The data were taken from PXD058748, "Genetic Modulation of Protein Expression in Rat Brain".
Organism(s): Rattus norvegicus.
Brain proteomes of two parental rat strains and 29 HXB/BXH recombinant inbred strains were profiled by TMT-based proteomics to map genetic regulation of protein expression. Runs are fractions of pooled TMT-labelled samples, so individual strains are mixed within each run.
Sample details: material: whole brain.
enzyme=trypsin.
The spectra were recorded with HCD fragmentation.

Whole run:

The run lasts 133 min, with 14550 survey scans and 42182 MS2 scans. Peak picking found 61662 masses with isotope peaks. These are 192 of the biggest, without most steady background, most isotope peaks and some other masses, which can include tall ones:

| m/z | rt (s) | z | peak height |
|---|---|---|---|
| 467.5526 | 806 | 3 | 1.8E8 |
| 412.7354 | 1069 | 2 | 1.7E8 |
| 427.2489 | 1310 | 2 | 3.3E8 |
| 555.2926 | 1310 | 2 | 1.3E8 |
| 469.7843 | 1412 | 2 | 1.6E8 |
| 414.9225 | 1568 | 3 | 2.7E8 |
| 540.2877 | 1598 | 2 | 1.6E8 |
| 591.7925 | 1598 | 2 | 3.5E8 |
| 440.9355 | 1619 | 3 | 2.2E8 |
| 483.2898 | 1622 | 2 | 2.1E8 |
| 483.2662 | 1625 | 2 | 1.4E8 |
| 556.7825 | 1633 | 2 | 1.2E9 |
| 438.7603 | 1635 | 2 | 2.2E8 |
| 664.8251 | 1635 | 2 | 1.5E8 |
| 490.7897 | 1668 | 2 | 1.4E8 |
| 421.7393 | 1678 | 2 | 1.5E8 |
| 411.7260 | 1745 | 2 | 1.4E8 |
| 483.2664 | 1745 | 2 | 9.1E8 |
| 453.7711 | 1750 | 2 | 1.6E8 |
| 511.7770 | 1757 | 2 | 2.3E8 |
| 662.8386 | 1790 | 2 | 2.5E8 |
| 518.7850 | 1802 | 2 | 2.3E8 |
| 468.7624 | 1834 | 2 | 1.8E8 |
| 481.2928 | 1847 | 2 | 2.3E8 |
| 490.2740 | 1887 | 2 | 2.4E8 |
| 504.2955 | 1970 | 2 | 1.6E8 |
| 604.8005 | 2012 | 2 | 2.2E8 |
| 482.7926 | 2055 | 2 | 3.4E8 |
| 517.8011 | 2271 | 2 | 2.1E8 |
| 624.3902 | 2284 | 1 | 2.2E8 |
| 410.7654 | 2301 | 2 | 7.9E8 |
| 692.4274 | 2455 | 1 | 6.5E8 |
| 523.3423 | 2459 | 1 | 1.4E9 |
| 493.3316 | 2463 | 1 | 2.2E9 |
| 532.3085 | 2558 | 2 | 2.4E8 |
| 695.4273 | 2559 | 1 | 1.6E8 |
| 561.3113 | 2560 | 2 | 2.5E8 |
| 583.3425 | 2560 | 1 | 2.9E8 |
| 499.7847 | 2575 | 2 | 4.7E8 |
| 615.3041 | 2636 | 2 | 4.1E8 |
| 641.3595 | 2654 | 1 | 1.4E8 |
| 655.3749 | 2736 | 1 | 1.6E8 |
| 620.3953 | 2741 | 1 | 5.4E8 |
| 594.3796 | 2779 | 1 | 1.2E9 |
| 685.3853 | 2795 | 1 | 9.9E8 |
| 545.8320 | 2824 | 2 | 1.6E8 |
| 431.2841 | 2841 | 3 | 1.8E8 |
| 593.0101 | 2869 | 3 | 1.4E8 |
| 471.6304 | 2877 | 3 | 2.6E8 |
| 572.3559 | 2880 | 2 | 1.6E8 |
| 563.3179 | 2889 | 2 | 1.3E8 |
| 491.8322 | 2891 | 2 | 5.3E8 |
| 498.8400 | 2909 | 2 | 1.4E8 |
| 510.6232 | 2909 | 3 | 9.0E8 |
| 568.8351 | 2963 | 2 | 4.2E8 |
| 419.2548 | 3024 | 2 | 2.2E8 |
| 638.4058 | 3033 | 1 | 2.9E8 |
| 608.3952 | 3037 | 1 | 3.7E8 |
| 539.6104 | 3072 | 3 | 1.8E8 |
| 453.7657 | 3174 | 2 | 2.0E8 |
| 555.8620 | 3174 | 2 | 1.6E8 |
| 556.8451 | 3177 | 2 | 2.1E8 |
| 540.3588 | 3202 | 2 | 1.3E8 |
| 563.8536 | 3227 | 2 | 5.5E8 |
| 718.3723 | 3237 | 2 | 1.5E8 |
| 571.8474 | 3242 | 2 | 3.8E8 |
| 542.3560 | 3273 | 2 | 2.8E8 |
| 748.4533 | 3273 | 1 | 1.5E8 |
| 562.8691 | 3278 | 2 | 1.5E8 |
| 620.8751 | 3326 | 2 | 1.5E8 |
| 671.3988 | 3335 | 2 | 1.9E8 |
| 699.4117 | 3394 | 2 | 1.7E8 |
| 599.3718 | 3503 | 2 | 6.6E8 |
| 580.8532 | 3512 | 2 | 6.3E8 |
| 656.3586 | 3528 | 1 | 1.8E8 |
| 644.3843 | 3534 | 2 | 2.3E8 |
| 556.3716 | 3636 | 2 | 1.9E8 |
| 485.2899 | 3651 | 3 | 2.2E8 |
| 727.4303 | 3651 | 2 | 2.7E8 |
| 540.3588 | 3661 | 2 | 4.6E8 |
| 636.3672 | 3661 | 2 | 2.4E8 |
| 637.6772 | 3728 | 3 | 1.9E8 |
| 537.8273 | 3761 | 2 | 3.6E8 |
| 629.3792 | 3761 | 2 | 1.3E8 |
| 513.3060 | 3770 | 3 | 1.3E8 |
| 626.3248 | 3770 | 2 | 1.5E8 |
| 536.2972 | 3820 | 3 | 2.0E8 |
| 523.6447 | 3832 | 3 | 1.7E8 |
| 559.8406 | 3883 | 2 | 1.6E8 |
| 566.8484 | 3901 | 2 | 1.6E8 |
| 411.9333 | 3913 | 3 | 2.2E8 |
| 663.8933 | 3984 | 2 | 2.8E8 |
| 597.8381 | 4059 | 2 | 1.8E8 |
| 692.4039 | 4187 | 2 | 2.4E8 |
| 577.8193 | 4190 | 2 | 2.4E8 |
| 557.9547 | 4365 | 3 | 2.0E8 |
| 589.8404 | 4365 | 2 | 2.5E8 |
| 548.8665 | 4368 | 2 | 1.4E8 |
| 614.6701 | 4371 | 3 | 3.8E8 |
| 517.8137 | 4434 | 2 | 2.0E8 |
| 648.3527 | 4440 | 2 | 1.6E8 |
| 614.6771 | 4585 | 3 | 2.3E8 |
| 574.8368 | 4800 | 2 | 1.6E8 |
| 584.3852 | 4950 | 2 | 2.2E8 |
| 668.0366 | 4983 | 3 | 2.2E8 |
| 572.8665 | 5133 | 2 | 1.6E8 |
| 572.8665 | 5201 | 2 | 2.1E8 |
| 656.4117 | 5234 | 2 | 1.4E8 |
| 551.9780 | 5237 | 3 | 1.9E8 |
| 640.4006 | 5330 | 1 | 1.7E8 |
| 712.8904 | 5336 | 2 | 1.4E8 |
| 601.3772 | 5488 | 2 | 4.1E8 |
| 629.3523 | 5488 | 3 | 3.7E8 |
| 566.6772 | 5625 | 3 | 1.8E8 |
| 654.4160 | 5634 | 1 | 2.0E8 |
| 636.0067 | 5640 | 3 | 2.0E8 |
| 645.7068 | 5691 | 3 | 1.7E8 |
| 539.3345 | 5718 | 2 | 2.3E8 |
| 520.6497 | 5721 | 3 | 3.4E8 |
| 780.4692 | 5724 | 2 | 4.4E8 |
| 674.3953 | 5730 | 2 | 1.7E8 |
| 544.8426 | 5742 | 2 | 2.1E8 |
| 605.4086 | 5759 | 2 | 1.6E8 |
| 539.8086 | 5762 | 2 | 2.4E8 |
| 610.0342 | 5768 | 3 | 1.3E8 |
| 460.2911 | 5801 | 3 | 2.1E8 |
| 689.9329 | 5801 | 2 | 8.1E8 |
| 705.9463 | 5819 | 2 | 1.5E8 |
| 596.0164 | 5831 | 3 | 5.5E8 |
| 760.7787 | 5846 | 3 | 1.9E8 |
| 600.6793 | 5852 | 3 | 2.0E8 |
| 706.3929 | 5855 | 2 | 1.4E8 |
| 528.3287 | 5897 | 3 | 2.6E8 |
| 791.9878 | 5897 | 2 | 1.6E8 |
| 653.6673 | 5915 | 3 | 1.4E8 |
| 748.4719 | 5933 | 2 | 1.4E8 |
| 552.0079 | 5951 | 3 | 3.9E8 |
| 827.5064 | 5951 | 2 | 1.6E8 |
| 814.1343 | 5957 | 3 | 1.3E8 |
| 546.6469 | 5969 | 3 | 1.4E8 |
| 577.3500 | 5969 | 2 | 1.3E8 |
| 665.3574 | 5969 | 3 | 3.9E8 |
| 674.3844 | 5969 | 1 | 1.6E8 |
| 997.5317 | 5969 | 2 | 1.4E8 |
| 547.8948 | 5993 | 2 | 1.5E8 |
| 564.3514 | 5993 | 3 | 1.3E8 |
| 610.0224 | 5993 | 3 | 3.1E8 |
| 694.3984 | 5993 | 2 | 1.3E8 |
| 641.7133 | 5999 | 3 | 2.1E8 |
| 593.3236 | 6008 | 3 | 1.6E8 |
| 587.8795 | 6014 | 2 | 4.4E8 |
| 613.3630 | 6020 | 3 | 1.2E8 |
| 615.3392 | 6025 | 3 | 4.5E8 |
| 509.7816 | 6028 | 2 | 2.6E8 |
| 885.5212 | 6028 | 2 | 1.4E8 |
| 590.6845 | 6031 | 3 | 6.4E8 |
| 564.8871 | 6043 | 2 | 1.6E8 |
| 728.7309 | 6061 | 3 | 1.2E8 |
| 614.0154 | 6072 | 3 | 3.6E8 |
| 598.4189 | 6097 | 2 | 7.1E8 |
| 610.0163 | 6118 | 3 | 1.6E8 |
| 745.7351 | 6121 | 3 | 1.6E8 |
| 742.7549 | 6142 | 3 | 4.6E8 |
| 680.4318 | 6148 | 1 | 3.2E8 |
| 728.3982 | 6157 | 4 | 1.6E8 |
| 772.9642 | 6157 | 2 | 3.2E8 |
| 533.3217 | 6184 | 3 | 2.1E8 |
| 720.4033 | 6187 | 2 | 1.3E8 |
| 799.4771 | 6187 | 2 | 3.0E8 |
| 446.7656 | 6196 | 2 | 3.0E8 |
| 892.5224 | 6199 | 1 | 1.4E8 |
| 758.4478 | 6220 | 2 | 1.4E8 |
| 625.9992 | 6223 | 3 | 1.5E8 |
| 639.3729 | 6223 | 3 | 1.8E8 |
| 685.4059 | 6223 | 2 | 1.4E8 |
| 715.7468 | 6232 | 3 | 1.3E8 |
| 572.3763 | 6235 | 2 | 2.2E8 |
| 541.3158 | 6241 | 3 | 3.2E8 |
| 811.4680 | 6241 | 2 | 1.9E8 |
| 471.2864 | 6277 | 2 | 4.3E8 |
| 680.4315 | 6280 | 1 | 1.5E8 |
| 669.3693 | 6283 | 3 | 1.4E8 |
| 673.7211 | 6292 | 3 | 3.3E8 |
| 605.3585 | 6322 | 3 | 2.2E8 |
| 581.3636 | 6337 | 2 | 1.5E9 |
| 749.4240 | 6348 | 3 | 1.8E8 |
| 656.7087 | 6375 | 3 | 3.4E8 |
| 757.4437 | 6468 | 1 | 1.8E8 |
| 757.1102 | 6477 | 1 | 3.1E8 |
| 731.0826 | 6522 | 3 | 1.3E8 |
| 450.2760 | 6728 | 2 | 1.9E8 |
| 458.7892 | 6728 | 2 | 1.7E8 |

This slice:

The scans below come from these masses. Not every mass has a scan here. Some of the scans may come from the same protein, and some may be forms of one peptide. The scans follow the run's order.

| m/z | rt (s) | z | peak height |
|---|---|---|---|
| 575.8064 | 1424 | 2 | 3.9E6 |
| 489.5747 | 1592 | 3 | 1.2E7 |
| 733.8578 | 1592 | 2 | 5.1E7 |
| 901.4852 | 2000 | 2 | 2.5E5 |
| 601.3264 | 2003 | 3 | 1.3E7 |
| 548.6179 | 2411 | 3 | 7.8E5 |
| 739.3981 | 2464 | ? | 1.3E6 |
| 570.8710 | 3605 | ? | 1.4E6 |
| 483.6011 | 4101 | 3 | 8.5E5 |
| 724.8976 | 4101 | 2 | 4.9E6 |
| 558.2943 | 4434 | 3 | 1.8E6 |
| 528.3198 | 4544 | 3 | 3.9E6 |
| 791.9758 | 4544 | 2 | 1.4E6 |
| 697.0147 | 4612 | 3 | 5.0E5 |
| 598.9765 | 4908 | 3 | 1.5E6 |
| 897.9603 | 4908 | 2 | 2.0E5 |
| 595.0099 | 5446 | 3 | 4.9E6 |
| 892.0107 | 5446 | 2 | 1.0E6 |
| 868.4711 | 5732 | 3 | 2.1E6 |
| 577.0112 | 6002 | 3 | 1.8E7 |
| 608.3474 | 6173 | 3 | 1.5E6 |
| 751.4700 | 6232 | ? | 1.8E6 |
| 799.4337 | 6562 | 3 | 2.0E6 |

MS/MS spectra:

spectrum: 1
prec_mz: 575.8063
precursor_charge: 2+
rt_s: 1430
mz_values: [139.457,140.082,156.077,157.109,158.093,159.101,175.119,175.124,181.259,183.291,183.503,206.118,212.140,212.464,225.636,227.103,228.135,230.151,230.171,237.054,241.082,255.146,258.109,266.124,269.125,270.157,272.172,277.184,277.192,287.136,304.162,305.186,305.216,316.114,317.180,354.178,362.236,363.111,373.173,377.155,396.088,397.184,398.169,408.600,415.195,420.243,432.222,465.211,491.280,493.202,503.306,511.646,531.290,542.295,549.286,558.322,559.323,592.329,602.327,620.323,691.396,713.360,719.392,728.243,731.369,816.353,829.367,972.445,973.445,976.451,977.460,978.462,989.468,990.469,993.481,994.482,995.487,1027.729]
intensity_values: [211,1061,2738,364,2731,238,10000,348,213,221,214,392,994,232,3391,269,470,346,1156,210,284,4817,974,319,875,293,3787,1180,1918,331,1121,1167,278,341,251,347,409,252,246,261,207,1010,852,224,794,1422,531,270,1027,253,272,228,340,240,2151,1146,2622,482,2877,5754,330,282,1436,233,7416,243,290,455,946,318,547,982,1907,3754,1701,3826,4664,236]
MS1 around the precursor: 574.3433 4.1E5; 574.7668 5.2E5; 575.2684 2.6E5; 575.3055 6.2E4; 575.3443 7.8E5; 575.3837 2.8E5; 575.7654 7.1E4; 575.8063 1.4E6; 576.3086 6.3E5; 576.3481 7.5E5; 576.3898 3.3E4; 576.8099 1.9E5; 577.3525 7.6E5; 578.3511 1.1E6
Best candidate: (+304.21)-DEAVQER
ID confidence: 0.99
Ion assignments: 175.119: y1, 304.162: y2, 432.222: y3, 531.290: y4, 602.327: y5, 731.369: y6, 420.243: b1, 549.286: b2, 620.323: b3, 719.392: b4, 157.109: y1-H2O, 158.093: y1-NH3, 287.136: y2-NH3, 415.195: y3-NH3, 713.360: y6-H2O, 592.329: a3, 691.396: a4, 305.216: whole tag

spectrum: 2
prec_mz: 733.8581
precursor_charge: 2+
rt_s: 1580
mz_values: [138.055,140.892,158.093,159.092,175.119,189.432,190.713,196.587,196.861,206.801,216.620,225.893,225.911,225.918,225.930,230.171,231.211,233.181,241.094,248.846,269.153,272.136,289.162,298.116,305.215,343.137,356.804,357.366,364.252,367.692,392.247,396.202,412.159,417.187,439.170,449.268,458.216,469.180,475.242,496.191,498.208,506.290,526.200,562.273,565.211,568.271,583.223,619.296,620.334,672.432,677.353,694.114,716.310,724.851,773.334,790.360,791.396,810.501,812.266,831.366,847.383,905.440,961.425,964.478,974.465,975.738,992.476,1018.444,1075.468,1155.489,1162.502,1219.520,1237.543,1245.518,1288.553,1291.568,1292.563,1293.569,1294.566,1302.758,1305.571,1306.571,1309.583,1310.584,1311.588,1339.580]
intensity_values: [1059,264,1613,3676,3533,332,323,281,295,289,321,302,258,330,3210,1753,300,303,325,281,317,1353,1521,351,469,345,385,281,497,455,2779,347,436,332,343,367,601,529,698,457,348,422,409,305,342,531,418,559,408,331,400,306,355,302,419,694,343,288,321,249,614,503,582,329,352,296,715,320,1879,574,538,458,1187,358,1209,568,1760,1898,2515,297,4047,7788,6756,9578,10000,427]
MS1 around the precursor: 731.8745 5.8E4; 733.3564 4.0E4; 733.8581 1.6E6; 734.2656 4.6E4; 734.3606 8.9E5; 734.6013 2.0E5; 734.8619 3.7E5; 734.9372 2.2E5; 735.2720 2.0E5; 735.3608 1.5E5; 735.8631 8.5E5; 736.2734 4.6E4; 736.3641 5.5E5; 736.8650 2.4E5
Best candidate: (+304.21)-SGGGGGGGGGSWGGR
ID confidence: 0.99
Ion assignments: 175.119: y1, 289.162: y3, 475.242: y4, 562.273: y5, 619.296: y6, 790.360: y9, 847.383: y10, 961.425: y12, 1018.444: y13, 1075.468: y14, 392.247: b1, 449.268: b2, 506.290: b3, 620.334: b5, 677.353: b6, 791.396: b8, 905.440: b10, 992.476: b11, 158.093: y1-NH3, 272.136: y3-NH3, 458.216: y4-NH3, 716.310: y8-NH3, 773.334: y9-NH3, 974.465: b11-H2O, 364.252: a1, 964.478: a11, 724.851: p-H2O^2, 159.092: imm(W), 305.215: whole tag

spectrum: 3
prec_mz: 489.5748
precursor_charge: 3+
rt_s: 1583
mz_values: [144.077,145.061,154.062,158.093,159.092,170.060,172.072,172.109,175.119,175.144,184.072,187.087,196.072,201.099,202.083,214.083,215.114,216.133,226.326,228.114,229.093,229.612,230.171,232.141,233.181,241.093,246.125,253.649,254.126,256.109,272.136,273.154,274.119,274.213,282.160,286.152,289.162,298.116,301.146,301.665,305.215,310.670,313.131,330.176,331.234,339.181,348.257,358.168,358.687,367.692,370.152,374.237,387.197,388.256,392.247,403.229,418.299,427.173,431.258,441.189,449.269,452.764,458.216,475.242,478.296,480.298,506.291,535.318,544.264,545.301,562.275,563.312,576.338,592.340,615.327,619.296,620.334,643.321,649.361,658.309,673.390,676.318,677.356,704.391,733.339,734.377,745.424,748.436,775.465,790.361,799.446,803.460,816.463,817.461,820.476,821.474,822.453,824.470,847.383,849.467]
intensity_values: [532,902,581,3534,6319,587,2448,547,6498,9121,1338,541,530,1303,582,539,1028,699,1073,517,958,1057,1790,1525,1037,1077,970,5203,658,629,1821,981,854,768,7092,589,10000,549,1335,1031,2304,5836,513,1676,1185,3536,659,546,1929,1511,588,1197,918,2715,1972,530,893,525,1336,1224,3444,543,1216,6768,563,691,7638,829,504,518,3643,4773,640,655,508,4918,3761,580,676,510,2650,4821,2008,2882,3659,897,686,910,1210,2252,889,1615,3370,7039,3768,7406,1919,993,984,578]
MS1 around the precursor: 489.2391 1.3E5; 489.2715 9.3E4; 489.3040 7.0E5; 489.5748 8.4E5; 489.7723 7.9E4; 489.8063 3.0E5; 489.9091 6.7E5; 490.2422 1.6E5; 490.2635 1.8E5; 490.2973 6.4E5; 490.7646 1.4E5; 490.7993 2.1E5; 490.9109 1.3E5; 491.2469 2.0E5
The same neutral mass as scan 2, in a different charge state and at about the same time. Recurring here: scan 2's b6, y1, y3, y4, y5, y6, y9 and y10.
Best candidate: (+304.21)-SGGGGGGGGGSWGGR
ID confidence: 0.99
Ion assignments: 175.119: y1, 232.141: y2, 289.162: y3, 475.242: y4, 562.275: y5, 619.296: y6, 676.318: y7, 733.339: y8, 790.361: y9, 847.383: y10, 392.247: b1, 449.269: b2, 506.291: b3, 563.312: b4, 620.334: b5, 677.356: b6, 734.377: b7, 158.093: y1-NH3, 215.114: y2-NH3, 272.136: y3-NH3, 458.216: y4-NH3, 229.612: y4-NH3^2, 544.264: y5-H2O, 301.146: y6-H2O^2, 658.309: y7-H2O, 358.168: y8-H2O^2, 431.258: b2-H2O, 545.301: b4-H2O, 478.296: a3, 535.318: a4, 592.340: a5, 649.361: a6, 145.061: internal GS, 172.072: internal GGG, 184.072: internal GGS-H2O, 202.083: internal GGS, 229.093: internal GGGG, 246.125: internal SW-CO, 256.109: internal SW-H2O, 274.119: internal SW, 159.092: imm(W), 305.215: whole tag

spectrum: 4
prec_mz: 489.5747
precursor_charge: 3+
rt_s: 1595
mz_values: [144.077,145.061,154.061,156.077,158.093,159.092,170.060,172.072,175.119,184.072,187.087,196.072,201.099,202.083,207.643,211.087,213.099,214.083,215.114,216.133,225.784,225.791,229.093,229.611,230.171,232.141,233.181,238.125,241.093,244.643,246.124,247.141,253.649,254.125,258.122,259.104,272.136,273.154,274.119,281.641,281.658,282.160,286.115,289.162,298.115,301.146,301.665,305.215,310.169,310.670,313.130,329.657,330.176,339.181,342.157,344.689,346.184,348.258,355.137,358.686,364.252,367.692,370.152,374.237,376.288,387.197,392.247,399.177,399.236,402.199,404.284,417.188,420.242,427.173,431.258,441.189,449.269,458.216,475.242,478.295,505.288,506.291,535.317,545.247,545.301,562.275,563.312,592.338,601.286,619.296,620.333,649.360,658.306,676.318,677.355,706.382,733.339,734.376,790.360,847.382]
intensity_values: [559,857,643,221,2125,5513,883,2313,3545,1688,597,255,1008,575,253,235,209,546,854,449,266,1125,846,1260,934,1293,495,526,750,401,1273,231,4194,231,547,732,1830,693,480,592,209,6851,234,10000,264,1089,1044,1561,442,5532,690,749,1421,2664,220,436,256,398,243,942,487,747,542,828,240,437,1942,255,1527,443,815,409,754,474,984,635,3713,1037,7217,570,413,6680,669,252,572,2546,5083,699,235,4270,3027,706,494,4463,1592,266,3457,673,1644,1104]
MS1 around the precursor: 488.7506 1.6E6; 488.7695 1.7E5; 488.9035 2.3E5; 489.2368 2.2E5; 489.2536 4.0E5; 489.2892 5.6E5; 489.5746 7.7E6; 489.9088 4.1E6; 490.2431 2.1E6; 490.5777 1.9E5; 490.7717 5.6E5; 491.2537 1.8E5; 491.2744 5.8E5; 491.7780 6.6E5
The same precursor as scan 3 and at about the same time. Recurring here: scan 3's y3, y4, y5, y6, y7, y8, y9 and y10.
Best candidate: (+304.21)-SGGGGGGGGGSWGGR
ID confidence: 0.99
Ion assignments: 175.119: y1, 232.141: y2, 289.162: y3, 475.242: y4, 238.125: y4^2, 562.275: y5, 281.641: y5^2, 619.296: y6, 676.318: y7, 733.339: y8, 790.360: y9, 847.382: y10, 392.247: b1, 449.269: b2, 506.291: b3, 563.312: b4, 620.333: b5, 677.355: b6, 734.376: b7, 158.093: y1-NH3, 215.114: y2-NH3, 272.136: y3-NH3, 458.216: y4-NH3, 229.611: y4-NH3^2, 545.247: y5-NH3, 601.286: y6-H2O, 301.146: y6-H2O^2, 658.306: y7-H2O, 329.657: y7-H2O^2, 431.258: b2-H2O, 545.301: b4-H2O, 364.252: a1, 478.295: a3, 535.317: a4, 592.338: a5, 649.360: a6, 706.382: a7, 145.061: internal GS, 172.072: internal GGG, 184.072: internal GGS-H2O, 202.083: internal GGS, 229.093: internal GGGG, 246.124: internal SW-CO, 259.104: internal GGGS, 274.119: internal SW, 159.092: imm(W), 305.215: whole tag

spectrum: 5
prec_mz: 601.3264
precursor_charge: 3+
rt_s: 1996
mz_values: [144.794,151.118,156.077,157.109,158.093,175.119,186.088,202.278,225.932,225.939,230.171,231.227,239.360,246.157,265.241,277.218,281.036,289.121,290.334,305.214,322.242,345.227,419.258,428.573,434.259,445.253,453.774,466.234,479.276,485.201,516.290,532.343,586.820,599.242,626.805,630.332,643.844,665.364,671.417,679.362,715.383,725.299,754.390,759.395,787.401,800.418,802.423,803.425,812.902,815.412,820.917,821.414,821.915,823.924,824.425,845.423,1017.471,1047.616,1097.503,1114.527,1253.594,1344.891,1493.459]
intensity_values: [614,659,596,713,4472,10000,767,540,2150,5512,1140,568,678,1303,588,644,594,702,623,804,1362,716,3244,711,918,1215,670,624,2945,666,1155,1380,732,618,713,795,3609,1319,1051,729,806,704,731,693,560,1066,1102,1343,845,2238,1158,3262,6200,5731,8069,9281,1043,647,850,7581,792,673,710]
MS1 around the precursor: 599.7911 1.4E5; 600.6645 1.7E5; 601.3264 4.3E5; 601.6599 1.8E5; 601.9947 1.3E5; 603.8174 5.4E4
Best candidate: (+304.21)-NLRPGDSQNAAQAR
ID confidence: 0.99
Ion assignments: 175.119: y1, 246.157: y2, 445.253: y4, 516.290: y5, 630.332: y6, 845.423: y8, 1017.471: y10, 1114.527: y11, 419.258: b1, 532.343: b2, 479.276: b6^2, 586.820: b8^2, 643.844: b9^2, 679.362: b10^2, 157.109: y1-H2O, 158.093: y1-NH3, 1097.503: y11-NH3, 1253.594: y12-NH3, 671.417: b3-NH3, 186.088: internal NA, 485.201: internal PGDSQ, 599.242: internal PGDSQN, 305.214: whole tag

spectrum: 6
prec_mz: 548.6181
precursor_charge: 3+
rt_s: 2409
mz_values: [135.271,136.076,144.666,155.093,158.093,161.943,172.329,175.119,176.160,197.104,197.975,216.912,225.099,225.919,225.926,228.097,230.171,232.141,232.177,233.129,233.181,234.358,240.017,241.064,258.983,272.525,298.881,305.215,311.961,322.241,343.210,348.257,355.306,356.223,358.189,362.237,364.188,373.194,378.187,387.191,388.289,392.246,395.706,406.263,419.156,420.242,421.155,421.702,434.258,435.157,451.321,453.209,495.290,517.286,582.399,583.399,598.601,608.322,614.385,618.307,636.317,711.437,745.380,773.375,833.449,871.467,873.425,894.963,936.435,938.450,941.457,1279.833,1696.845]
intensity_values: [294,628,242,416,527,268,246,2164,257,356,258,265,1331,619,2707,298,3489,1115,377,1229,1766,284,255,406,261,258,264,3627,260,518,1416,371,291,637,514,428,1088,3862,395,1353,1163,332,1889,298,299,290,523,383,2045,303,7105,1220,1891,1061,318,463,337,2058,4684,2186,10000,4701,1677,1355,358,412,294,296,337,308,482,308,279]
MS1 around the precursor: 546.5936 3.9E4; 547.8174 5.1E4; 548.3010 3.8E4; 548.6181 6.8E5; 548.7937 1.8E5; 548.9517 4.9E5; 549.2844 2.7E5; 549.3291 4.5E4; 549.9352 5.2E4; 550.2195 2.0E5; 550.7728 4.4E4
Best candidate: (+304.21)-EDSHC(+57.02)PYK(+304.21)
ID confidence: 0.99
Ion assignments: 451.321: y1, 614.385: y2, 711.437: y3, 356.223: y3^2, 871.467: y4, 434.258: b1, 636.317: b3, 773.375: b4, 387.191: b4^2, 618.307: b3-H2O, 378.187: b4-H2O^2, 406.263: a1, 608.322: a3, 745.380: a4, 197.104: internal SH-CO, 225.099: internal SH, 421.155: internal C(+57.02)PY, 136.076: imm(Y), 305.215: whole tag

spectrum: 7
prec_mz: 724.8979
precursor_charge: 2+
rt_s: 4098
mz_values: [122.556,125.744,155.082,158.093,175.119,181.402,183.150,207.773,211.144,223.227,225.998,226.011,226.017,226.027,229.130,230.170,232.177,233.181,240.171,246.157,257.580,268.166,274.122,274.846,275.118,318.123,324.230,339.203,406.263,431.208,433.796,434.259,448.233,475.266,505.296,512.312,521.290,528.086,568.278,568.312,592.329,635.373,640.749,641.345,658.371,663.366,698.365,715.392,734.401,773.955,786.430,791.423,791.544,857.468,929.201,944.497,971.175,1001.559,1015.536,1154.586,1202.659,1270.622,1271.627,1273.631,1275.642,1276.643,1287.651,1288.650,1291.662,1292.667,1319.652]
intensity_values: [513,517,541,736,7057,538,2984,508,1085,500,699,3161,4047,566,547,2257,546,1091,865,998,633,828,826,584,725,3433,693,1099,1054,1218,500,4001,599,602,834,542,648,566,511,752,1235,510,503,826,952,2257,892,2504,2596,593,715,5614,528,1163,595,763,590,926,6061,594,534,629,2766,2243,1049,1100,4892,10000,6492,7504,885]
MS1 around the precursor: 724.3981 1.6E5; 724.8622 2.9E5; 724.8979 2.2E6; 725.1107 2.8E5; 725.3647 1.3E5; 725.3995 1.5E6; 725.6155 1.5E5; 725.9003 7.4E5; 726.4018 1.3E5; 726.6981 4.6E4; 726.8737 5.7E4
Best candidate: (+304.21)-EASAAGPIIC(+57.02)R
ID confidence: 0.99
Ion assignments: 175.119: y1, 448.233: y3, 658.371: y5, 715.392: y6, 786.430: y7, 857.468: y8, 944.497: y9, 1015.536: y10, 434.259: b1, 505.296: b2, 592.329: b3, 663.366: b4, 734.401: b5, 791.423: b6, 1001.559: b8, 158.093: y1-NH3, 318.123: y2-NH3, 431.208: y3-NH3, 641.345: y5-NH3, 698.365: y6-NH3, 406.263: a1, 635.373: a4, 268.166: internal GPI, 324.230: internal PII, 339.203: internal AGPI

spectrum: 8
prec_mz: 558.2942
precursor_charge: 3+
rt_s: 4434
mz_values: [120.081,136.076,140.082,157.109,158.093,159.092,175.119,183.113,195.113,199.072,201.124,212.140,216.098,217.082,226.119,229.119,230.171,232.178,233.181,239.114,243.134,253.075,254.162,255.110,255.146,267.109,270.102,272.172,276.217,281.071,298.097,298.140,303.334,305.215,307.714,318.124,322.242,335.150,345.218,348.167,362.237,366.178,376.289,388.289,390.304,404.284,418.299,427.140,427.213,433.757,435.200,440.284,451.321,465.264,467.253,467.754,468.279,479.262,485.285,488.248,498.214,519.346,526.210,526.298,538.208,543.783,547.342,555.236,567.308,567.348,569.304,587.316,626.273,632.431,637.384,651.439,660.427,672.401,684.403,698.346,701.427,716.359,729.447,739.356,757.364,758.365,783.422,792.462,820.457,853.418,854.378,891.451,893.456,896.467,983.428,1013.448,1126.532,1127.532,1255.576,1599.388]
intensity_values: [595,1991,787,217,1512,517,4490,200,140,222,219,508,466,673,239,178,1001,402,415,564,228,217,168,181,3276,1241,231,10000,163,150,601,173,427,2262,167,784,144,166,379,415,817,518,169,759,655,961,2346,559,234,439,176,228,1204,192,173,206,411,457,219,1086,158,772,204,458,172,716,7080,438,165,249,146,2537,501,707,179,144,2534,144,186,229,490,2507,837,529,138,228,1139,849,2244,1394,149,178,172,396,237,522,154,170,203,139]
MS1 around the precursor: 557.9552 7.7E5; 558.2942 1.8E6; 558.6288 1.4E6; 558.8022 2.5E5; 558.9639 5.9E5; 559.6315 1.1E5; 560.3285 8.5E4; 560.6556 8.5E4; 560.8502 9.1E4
Best candidate: (+304.21)-LEIC(+57.02)HEVSEPR
ID confidence: 0.99
Ion assignments: 175.119: y1, 272.172: y2, 488.248: y4, 587.316: y5, 716.359: y6, 853.418: y7, 427.213: y7^2, 1013.448: y8, 1126.532: y9, 1255.576: y10, 418.299: b1, 547.342: b2, 660.427: b3, 820.457: b4, 479.262: b5^2, 543.783: b6^2, 157.109: y1-H2O, 158.093: y1-NH3, 254.162: y2-H2O, 255.146: y2-NH3, 569.304: y5-H2O, 698.346: y6-H2O, 390.304: a1, 519.346: a2, 632.431: a3, 792.462: a4, 199.072: internal SE-H2O, 201.124: internal EV-CO, 217.082: internal SE, 229.119: internal EV, 239.114: internal HE-CO, 243.134: internal EI, 267.109: internal HE, 270.102: internal C(+57.02)H-CO, 298.097: internal C(+57.02)H, 348.167: internal HEV-H2O, 366.178: internal HEV, 427.140: internal C(+57.02)HE, 526.210: internal C(+57.02)HEV, 305.215: whole tag, 1127.532: y9 13C

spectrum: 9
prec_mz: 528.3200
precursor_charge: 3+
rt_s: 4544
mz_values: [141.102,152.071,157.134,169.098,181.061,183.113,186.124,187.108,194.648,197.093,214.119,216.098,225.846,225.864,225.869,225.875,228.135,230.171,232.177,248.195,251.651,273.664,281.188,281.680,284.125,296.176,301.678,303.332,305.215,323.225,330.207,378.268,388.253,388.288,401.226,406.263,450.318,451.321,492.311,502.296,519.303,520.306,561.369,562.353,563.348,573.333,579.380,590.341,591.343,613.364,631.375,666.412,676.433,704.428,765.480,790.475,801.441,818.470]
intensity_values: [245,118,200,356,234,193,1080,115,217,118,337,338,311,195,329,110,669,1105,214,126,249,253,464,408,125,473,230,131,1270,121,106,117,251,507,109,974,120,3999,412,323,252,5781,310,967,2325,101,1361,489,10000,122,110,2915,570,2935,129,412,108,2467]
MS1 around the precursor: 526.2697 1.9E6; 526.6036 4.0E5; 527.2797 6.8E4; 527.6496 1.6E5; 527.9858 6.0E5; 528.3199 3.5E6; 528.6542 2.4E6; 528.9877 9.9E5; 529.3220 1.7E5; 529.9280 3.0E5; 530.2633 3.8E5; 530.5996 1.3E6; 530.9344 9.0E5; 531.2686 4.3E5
Best candidate: (+304.21)-TNALNVSQK(+304.21)
ID confidence: 0.99
Ion assignments: 451.321: y1, 579.380: y2, 666.412: y3, 765.480: y4, 406.263: b1, 520.306: b2, 591.343: b3, 704.428: b4, 818.470: b5, 561.369: y2-H2O, 562.353: y2-NH3, 281.680: y2-NH3^2, 502.296: b2-H2O, 573.333: b3-H2O, 801.441: b5-NH3, 378.268: a1, 492.311: a2, 563.348: a3, 676.433: a4, 790.475: a5, 169.098: internal VS-H2O, 186.124: internal NV-CO, 187.108: internal VS, 214.119: internal NV, 216.098: internal SQ, 228.135: internal LN, 305.215: whole tag

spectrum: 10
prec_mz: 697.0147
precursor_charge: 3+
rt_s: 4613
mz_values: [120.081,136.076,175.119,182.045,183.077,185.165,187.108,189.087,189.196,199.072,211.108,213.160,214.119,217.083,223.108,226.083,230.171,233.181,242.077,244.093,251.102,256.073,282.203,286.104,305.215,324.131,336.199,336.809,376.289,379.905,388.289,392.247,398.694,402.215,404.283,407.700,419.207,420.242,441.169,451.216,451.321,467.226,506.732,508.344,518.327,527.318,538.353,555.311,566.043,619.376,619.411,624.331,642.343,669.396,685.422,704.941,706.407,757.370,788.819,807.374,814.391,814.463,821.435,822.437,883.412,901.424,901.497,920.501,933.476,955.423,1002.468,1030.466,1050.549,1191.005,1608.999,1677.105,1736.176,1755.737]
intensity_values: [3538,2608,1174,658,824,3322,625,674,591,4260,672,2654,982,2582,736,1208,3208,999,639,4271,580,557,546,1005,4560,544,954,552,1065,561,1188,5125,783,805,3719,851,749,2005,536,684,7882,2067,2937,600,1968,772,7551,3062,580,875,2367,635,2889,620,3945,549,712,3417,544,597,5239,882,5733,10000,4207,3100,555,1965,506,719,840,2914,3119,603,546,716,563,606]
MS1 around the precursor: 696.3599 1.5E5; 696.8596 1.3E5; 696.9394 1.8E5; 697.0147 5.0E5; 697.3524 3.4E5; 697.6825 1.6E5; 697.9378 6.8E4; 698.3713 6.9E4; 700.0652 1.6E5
Best candidate: (+304.21)-SYSDGSEASSEFSK(+304.21)
ID confidence: 0.99
Ion assignments: 451.321: y1, 538.353: y2, 685.422: y3, 814.463: y4, 901.497: y5, 392.247: b1, 555.311: b2, 642.343: b3, 757.370: b4, 814.391: b5, 901.424: b6, 1030.466: b7, 624.331: b3-H2O, 883.412: b6-H2O, 527.318: a2, 1002.468: a7, 120.081: imm(F), 136.076: imm(Y), 305.215: whole tag

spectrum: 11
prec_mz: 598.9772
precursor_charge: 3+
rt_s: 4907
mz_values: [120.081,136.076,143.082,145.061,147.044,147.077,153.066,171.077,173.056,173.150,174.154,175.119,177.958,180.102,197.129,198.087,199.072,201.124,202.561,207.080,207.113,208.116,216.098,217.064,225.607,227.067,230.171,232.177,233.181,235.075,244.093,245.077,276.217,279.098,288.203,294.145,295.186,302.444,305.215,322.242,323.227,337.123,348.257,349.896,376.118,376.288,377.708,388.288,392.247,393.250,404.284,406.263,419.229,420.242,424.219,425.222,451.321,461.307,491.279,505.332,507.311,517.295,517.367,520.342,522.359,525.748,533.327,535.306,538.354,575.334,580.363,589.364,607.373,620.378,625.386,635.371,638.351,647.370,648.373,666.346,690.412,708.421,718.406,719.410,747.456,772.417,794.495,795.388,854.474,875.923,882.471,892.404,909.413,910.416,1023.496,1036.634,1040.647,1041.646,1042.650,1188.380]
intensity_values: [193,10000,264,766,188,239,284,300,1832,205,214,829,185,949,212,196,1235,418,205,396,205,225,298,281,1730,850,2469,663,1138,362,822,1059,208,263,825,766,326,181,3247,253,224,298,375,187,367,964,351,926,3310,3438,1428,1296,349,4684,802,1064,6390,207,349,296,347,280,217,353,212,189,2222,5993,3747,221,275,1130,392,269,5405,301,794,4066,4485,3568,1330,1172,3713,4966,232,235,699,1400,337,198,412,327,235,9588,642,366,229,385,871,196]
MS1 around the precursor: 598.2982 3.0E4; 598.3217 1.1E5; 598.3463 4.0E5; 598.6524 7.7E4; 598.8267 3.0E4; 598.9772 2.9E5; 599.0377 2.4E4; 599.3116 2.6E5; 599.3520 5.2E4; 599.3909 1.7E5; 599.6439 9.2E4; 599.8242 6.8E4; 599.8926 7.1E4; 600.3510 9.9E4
Best candidate: (+304.21)-TEMEDLM(+15.99)SSK(+304.21)
ID confidence: 0.99
Ion assignments: 451.321: y1, 538.354: y2, 625.386: y3, 772.417: y4, 406.263: b1, 535.306: b2, 666.346: b3, 795.388: b4, 910.416: b5, 1023.496: b6, 520.342: y2-H2O, 607.373: y3-H2O, 708.421: y4-CH4SO, 377.708: y4-H2O^2, 517.295: b2-H2O, 892.404: b5-H2O, 507.311: a2, 638.351: a3, 376.118: internal MED, 305.215: whole tag

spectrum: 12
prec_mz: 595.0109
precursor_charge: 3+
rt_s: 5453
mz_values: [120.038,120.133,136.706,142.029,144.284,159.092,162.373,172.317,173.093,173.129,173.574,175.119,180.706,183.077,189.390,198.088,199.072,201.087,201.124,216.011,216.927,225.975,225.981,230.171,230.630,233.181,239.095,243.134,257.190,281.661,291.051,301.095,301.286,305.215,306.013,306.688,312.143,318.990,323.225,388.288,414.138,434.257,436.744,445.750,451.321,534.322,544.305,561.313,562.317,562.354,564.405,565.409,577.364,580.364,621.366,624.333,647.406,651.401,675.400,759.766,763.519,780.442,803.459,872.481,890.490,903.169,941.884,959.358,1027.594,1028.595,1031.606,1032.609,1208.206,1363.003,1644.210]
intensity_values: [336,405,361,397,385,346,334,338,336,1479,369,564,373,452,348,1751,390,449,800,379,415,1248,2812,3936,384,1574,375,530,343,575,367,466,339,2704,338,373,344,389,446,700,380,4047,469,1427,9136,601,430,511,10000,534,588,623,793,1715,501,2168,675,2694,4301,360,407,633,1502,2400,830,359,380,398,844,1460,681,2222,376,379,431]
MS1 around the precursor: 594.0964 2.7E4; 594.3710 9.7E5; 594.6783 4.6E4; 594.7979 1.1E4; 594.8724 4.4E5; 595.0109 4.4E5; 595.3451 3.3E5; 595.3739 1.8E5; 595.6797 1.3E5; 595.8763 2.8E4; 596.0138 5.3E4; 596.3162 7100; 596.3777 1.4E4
Best candidate: (+304.21)-EQIQSLEAEK(+304.21)
ID confidence: 0.99
Ion assignments: 451.321: y1, 580.364: y2, 651.401: y3, 780.442: y4, 434.257: b1, 562.317: b2, 675.400: b3, 803.459: b4, 890.490: b5, 562.354: y2-H2O, 544.305: b2-H2O, 872.481: b5-H2O, 534.322: a2, 647.406: a3, 173.093: internal EA-CO, 173.129: internal SL-CO, 183.077: internal EA-H2O, 201.087: internal EA, 201.124: internal SL, 243.134: internal LE, 305.215: whole tag

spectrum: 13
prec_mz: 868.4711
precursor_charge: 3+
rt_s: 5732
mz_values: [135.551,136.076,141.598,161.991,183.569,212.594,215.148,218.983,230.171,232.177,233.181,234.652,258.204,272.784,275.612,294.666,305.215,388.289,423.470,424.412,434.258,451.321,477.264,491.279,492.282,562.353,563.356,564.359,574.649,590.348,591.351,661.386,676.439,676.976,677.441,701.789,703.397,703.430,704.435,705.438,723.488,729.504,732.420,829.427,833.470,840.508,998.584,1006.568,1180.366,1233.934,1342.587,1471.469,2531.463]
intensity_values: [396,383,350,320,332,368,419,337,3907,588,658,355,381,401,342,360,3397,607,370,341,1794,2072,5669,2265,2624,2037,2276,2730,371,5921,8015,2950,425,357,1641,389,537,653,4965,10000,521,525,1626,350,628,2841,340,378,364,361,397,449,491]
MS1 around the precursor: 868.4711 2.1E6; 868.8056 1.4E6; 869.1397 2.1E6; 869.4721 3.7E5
Best candidate: (+304.21)-GDIAATLEDDNEGDK(+304.21)K(+304.21)
ID confidence: 0.85
Ion assignments: 451.321: y1, 829.427: y9^2, 477.264: b2, 590.348: b3, 661.386: b4, 732.420: b5, 833.470: b6, 562.353: a3, 305.215: whole tag

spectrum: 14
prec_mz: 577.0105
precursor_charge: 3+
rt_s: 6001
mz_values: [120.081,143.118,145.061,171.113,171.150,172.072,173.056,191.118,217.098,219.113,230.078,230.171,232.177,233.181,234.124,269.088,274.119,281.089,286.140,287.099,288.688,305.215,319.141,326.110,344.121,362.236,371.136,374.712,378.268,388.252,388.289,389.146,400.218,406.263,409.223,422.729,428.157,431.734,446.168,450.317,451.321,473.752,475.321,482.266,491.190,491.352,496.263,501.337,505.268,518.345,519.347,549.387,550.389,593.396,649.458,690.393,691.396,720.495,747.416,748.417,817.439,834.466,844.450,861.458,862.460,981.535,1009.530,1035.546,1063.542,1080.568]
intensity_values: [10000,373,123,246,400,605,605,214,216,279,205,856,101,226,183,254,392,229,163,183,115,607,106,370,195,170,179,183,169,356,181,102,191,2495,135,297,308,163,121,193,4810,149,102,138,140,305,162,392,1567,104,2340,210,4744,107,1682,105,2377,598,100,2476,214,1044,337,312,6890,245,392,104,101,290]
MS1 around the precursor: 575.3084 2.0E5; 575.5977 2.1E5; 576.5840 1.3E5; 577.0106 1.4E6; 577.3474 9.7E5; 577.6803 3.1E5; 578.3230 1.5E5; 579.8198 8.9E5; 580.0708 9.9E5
Best candidate: (+304.21)-TIGDGNFAVVK(+304.21)
ID confidence: 0.99
Ion assignments: 451.321: y1, 550.389: y2, 649.458: y3, 720.495: y4, 406.263: b1, 519.347: b2, 691.396: b4, 748.417: b5, 862.460: b6, 1009.530: b7, 1080.568: b8, 501.337: b2-H2O, 844.450: b6-H2O, 1063.542: b8-NH3, 378.268: a1, 491.352: a2, 834.466: a6, 981.535: a7, 143.118: internal IG-CO, 145.061: internal GD-CO, 171.113: internal IG, 172.072: internal GN, 173.056: internal GD, 191.118: internal FA-CO, 219.113: internal FA, 230.078: internal GDG, 286.140: internal IGD, 287.099: internal DGN, 319.141: internal GNF, 344.121: internal GDGN, 120.081: imm(F), 305.215: whole tag

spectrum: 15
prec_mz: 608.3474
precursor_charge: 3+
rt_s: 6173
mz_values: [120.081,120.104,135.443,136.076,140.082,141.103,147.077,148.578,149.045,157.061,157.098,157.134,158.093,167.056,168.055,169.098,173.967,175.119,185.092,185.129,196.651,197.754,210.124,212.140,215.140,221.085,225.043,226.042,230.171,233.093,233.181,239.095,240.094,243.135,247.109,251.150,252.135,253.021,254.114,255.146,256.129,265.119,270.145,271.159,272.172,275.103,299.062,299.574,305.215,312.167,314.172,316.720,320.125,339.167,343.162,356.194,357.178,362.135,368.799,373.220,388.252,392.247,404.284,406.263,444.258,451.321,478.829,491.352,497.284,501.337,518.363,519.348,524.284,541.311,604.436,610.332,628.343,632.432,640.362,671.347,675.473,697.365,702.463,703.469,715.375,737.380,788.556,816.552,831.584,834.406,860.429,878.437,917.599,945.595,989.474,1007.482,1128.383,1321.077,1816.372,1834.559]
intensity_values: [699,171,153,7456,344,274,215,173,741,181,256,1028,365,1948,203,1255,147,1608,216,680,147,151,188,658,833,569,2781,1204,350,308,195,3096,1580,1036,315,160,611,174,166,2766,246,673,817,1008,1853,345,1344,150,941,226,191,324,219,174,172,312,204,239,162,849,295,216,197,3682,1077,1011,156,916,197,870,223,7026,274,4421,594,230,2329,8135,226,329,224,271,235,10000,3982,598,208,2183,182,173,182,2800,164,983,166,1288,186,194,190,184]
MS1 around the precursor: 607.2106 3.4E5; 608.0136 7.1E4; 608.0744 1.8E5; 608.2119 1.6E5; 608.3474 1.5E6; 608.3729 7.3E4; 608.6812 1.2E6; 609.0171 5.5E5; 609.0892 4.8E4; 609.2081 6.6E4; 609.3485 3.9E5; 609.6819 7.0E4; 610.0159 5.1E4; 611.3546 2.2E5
Best candidate: (+304.21)-TILALEYSSPATPR
ID confidence: 0.99
Ion assignments: 175.119: y1, 272.172: y2, 373.220: y3, 444.258: y4, 541.311: y5, 271.159: y5^2, 628.343: y6, 715.375: y7, 878.437: y8, 1007.482: y9, 406.263: b1, 519.348: b2, 632.432: b3, 703.469: b4, 816.552: b5, 945.595: b6, 158.093: y1-NH3, 255.146: y2-NH3, 356.194: y3-NH3, 524.284: y5-NH3, 610.332: y6-H2O, 697.365: y7-H2O, 860.429: y8-H2O, 989.474: y9-H2O, 501.337: b2-H2O, 491.352: a2, 604.436: a3, 675.473: a4, 788.556: a5, 917.599: a6, 141.103: internal PA-CO, 157.098: internal SP-CO, 157.134: internal LA-CO, 169.098: internal PA, 185.092: internal SP, 185.129: internal LA, 215.140: internal LE-CO, 243.135: internal LE, 252.135: internal PAT-H2O, 256.129: internal SPA, 270.145: internal PAT, 314.172: internal ALE, 343.162: internal SSPA, 357.178: internal SPAT, 136.076: imm(Y), 305.215: whole tag

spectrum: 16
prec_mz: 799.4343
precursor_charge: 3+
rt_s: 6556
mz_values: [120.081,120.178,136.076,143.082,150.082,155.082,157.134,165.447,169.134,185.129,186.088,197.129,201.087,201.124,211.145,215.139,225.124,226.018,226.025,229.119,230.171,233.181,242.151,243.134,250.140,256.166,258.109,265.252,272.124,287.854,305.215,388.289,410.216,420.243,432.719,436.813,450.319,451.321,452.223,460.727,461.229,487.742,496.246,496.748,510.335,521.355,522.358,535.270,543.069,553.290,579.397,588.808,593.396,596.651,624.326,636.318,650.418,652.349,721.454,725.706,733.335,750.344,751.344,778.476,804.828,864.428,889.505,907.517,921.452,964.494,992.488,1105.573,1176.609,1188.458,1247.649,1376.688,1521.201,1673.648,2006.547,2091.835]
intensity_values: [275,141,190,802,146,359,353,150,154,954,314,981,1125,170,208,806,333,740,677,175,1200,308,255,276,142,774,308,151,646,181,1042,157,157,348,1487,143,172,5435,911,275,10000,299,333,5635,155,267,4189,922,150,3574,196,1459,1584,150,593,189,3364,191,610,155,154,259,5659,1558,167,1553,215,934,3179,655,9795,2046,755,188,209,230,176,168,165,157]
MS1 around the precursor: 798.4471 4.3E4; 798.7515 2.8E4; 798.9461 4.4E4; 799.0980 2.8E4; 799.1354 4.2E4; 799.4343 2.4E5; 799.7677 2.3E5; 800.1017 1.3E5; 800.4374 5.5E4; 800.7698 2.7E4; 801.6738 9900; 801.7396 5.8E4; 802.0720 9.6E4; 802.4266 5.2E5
Best candidate: (+304.21)-DDTDLGALAAEIEGAGAAK(+304.21)
ID confidence: 0.99
Ion assignments: 451.321: y1, 522.358: y2, 593.396: y3, 650.418: y4, 721.454: y5, 778.476: y6, 907.517: y7, 420.243: b1, 535.270: b2, 636.318: b3, 751.344: b4, 864.428: b5, 921.452: b6, 992.488: b7, 1105.573: b8, 1176.609: b9, 1247.649: b10, 1376.688: b11, 889.505: y7-H2O, 733.335: b4-H2O, 964.494: a7, 143.082: internal AA, 157.134: internal AL-CO, 185.129: internal AL, 186.088: internal GAG, 201.087: internal AE, 201.124: internal DL-CO, 215.139: internal EI-CO, 225.124: internal EI-H2O, 229.119: internal DL, 242.151: internal LGA, 243.134: internal EI, 256.166: internal ALA, 258.109: internal EGA, 272.124: internal AAE, 305.215: whole tag

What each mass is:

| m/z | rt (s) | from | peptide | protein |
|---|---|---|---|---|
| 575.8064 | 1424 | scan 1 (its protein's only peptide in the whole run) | (+304.21)-DEAVQER | Scaper (rests on one peptide) |
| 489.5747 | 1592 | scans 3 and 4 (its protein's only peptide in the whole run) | (+304.21)-SGGGGGGGGGSWGGR | Hnrnpa0 (rests on one peptide) |
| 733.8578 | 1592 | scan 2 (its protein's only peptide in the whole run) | (+304.21)-SGGGGGGGGGSWGGR | Hnrnpa0 (rests on one peptide) |
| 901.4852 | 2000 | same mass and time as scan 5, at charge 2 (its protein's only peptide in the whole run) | (+304.21)-NLRPGDSQNAAQAR | Irgq (rests on one peptide) |
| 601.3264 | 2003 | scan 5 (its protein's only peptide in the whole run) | (+304.21)-NLRPGDSQNAAQAR | Irgq (rests on one peptide) |
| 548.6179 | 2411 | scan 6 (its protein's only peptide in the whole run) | (+304.21)-EDSHC(+57.02)PYK(+304.21) | Eogt (rests on one peptide) |
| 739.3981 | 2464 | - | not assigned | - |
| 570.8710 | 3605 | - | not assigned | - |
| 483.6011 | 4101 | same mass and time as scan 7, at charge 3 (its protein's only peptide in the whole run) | (+304.21)-EASAAGPIIC(+57.02)R | Slc2a13 (rests on one peptide) |
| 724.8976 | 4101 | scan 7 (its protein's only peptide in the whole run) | (+304.21)-EASAAGPIIC(+57.02)R | Slc2a13 (rests on one peptide) |
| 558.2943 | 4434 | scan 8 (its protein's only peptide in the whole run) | (+304.21)-LEIC(+57.02)HEVSEPR | Ston2 (rests on one peptide) |
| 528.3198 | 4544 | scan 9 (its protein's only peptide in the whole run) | (+304.21)-TNALNVSQK(+304.21) | Babam1 (rests on one peptide) |
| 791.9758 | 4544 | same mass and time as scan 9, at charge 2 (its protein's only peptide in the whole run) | (+304.21)-TNALNVSQK(+304.21) | Babam1 (rests on one peptide) |
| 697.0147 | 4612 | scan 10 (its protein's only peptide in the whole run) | (+304.21)-SYSDGSEASSEFSK(+304.21) | Osbpl3 (rests on one peptide) |
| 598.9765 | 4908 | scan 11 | (+304.21)-TEMEDLM(+15.99)SSK(+304.21) | Myh9 |
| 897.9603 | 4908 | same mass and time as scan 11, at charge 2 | (+304.21)-TEMEDLM(+15.99)SSK(+304.21) | Myh9 |
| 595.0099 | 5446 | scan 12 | (+304.21)-EQIQSLEAEK(+304.21) | Sars2 |
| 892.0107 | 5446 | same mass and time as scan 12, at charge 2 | (+304.21)-EQIQSLEAEK(+304.21) | Sars2 |
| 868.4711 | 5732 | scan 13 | (+304.21)-GDIAATLEDDNEGDK(+304.21)K(+304.21) | Eif5b |
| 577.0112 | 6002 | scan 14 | (+304.21)-TIGDGNFAVVK(+304.21) | Dclk1 |
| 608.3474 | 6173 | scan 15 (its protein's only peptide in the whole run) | (+304.21)-TILALEYSSPATPR | Xkr7 (rests on one peptide) |
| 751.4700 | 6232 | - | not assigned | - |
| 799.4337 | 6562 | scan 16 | (+304.21)-DDTDLGALAAEIEGAGAAK(+304.21) | Eif5b |

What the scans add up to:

- Scans 13 and 16: 2 peptides of Eukaryotic translation initiation factor 5B (Eif5b, B2GUV7). These scans cover residues 15-33 and 298-313 of its 1216 residues.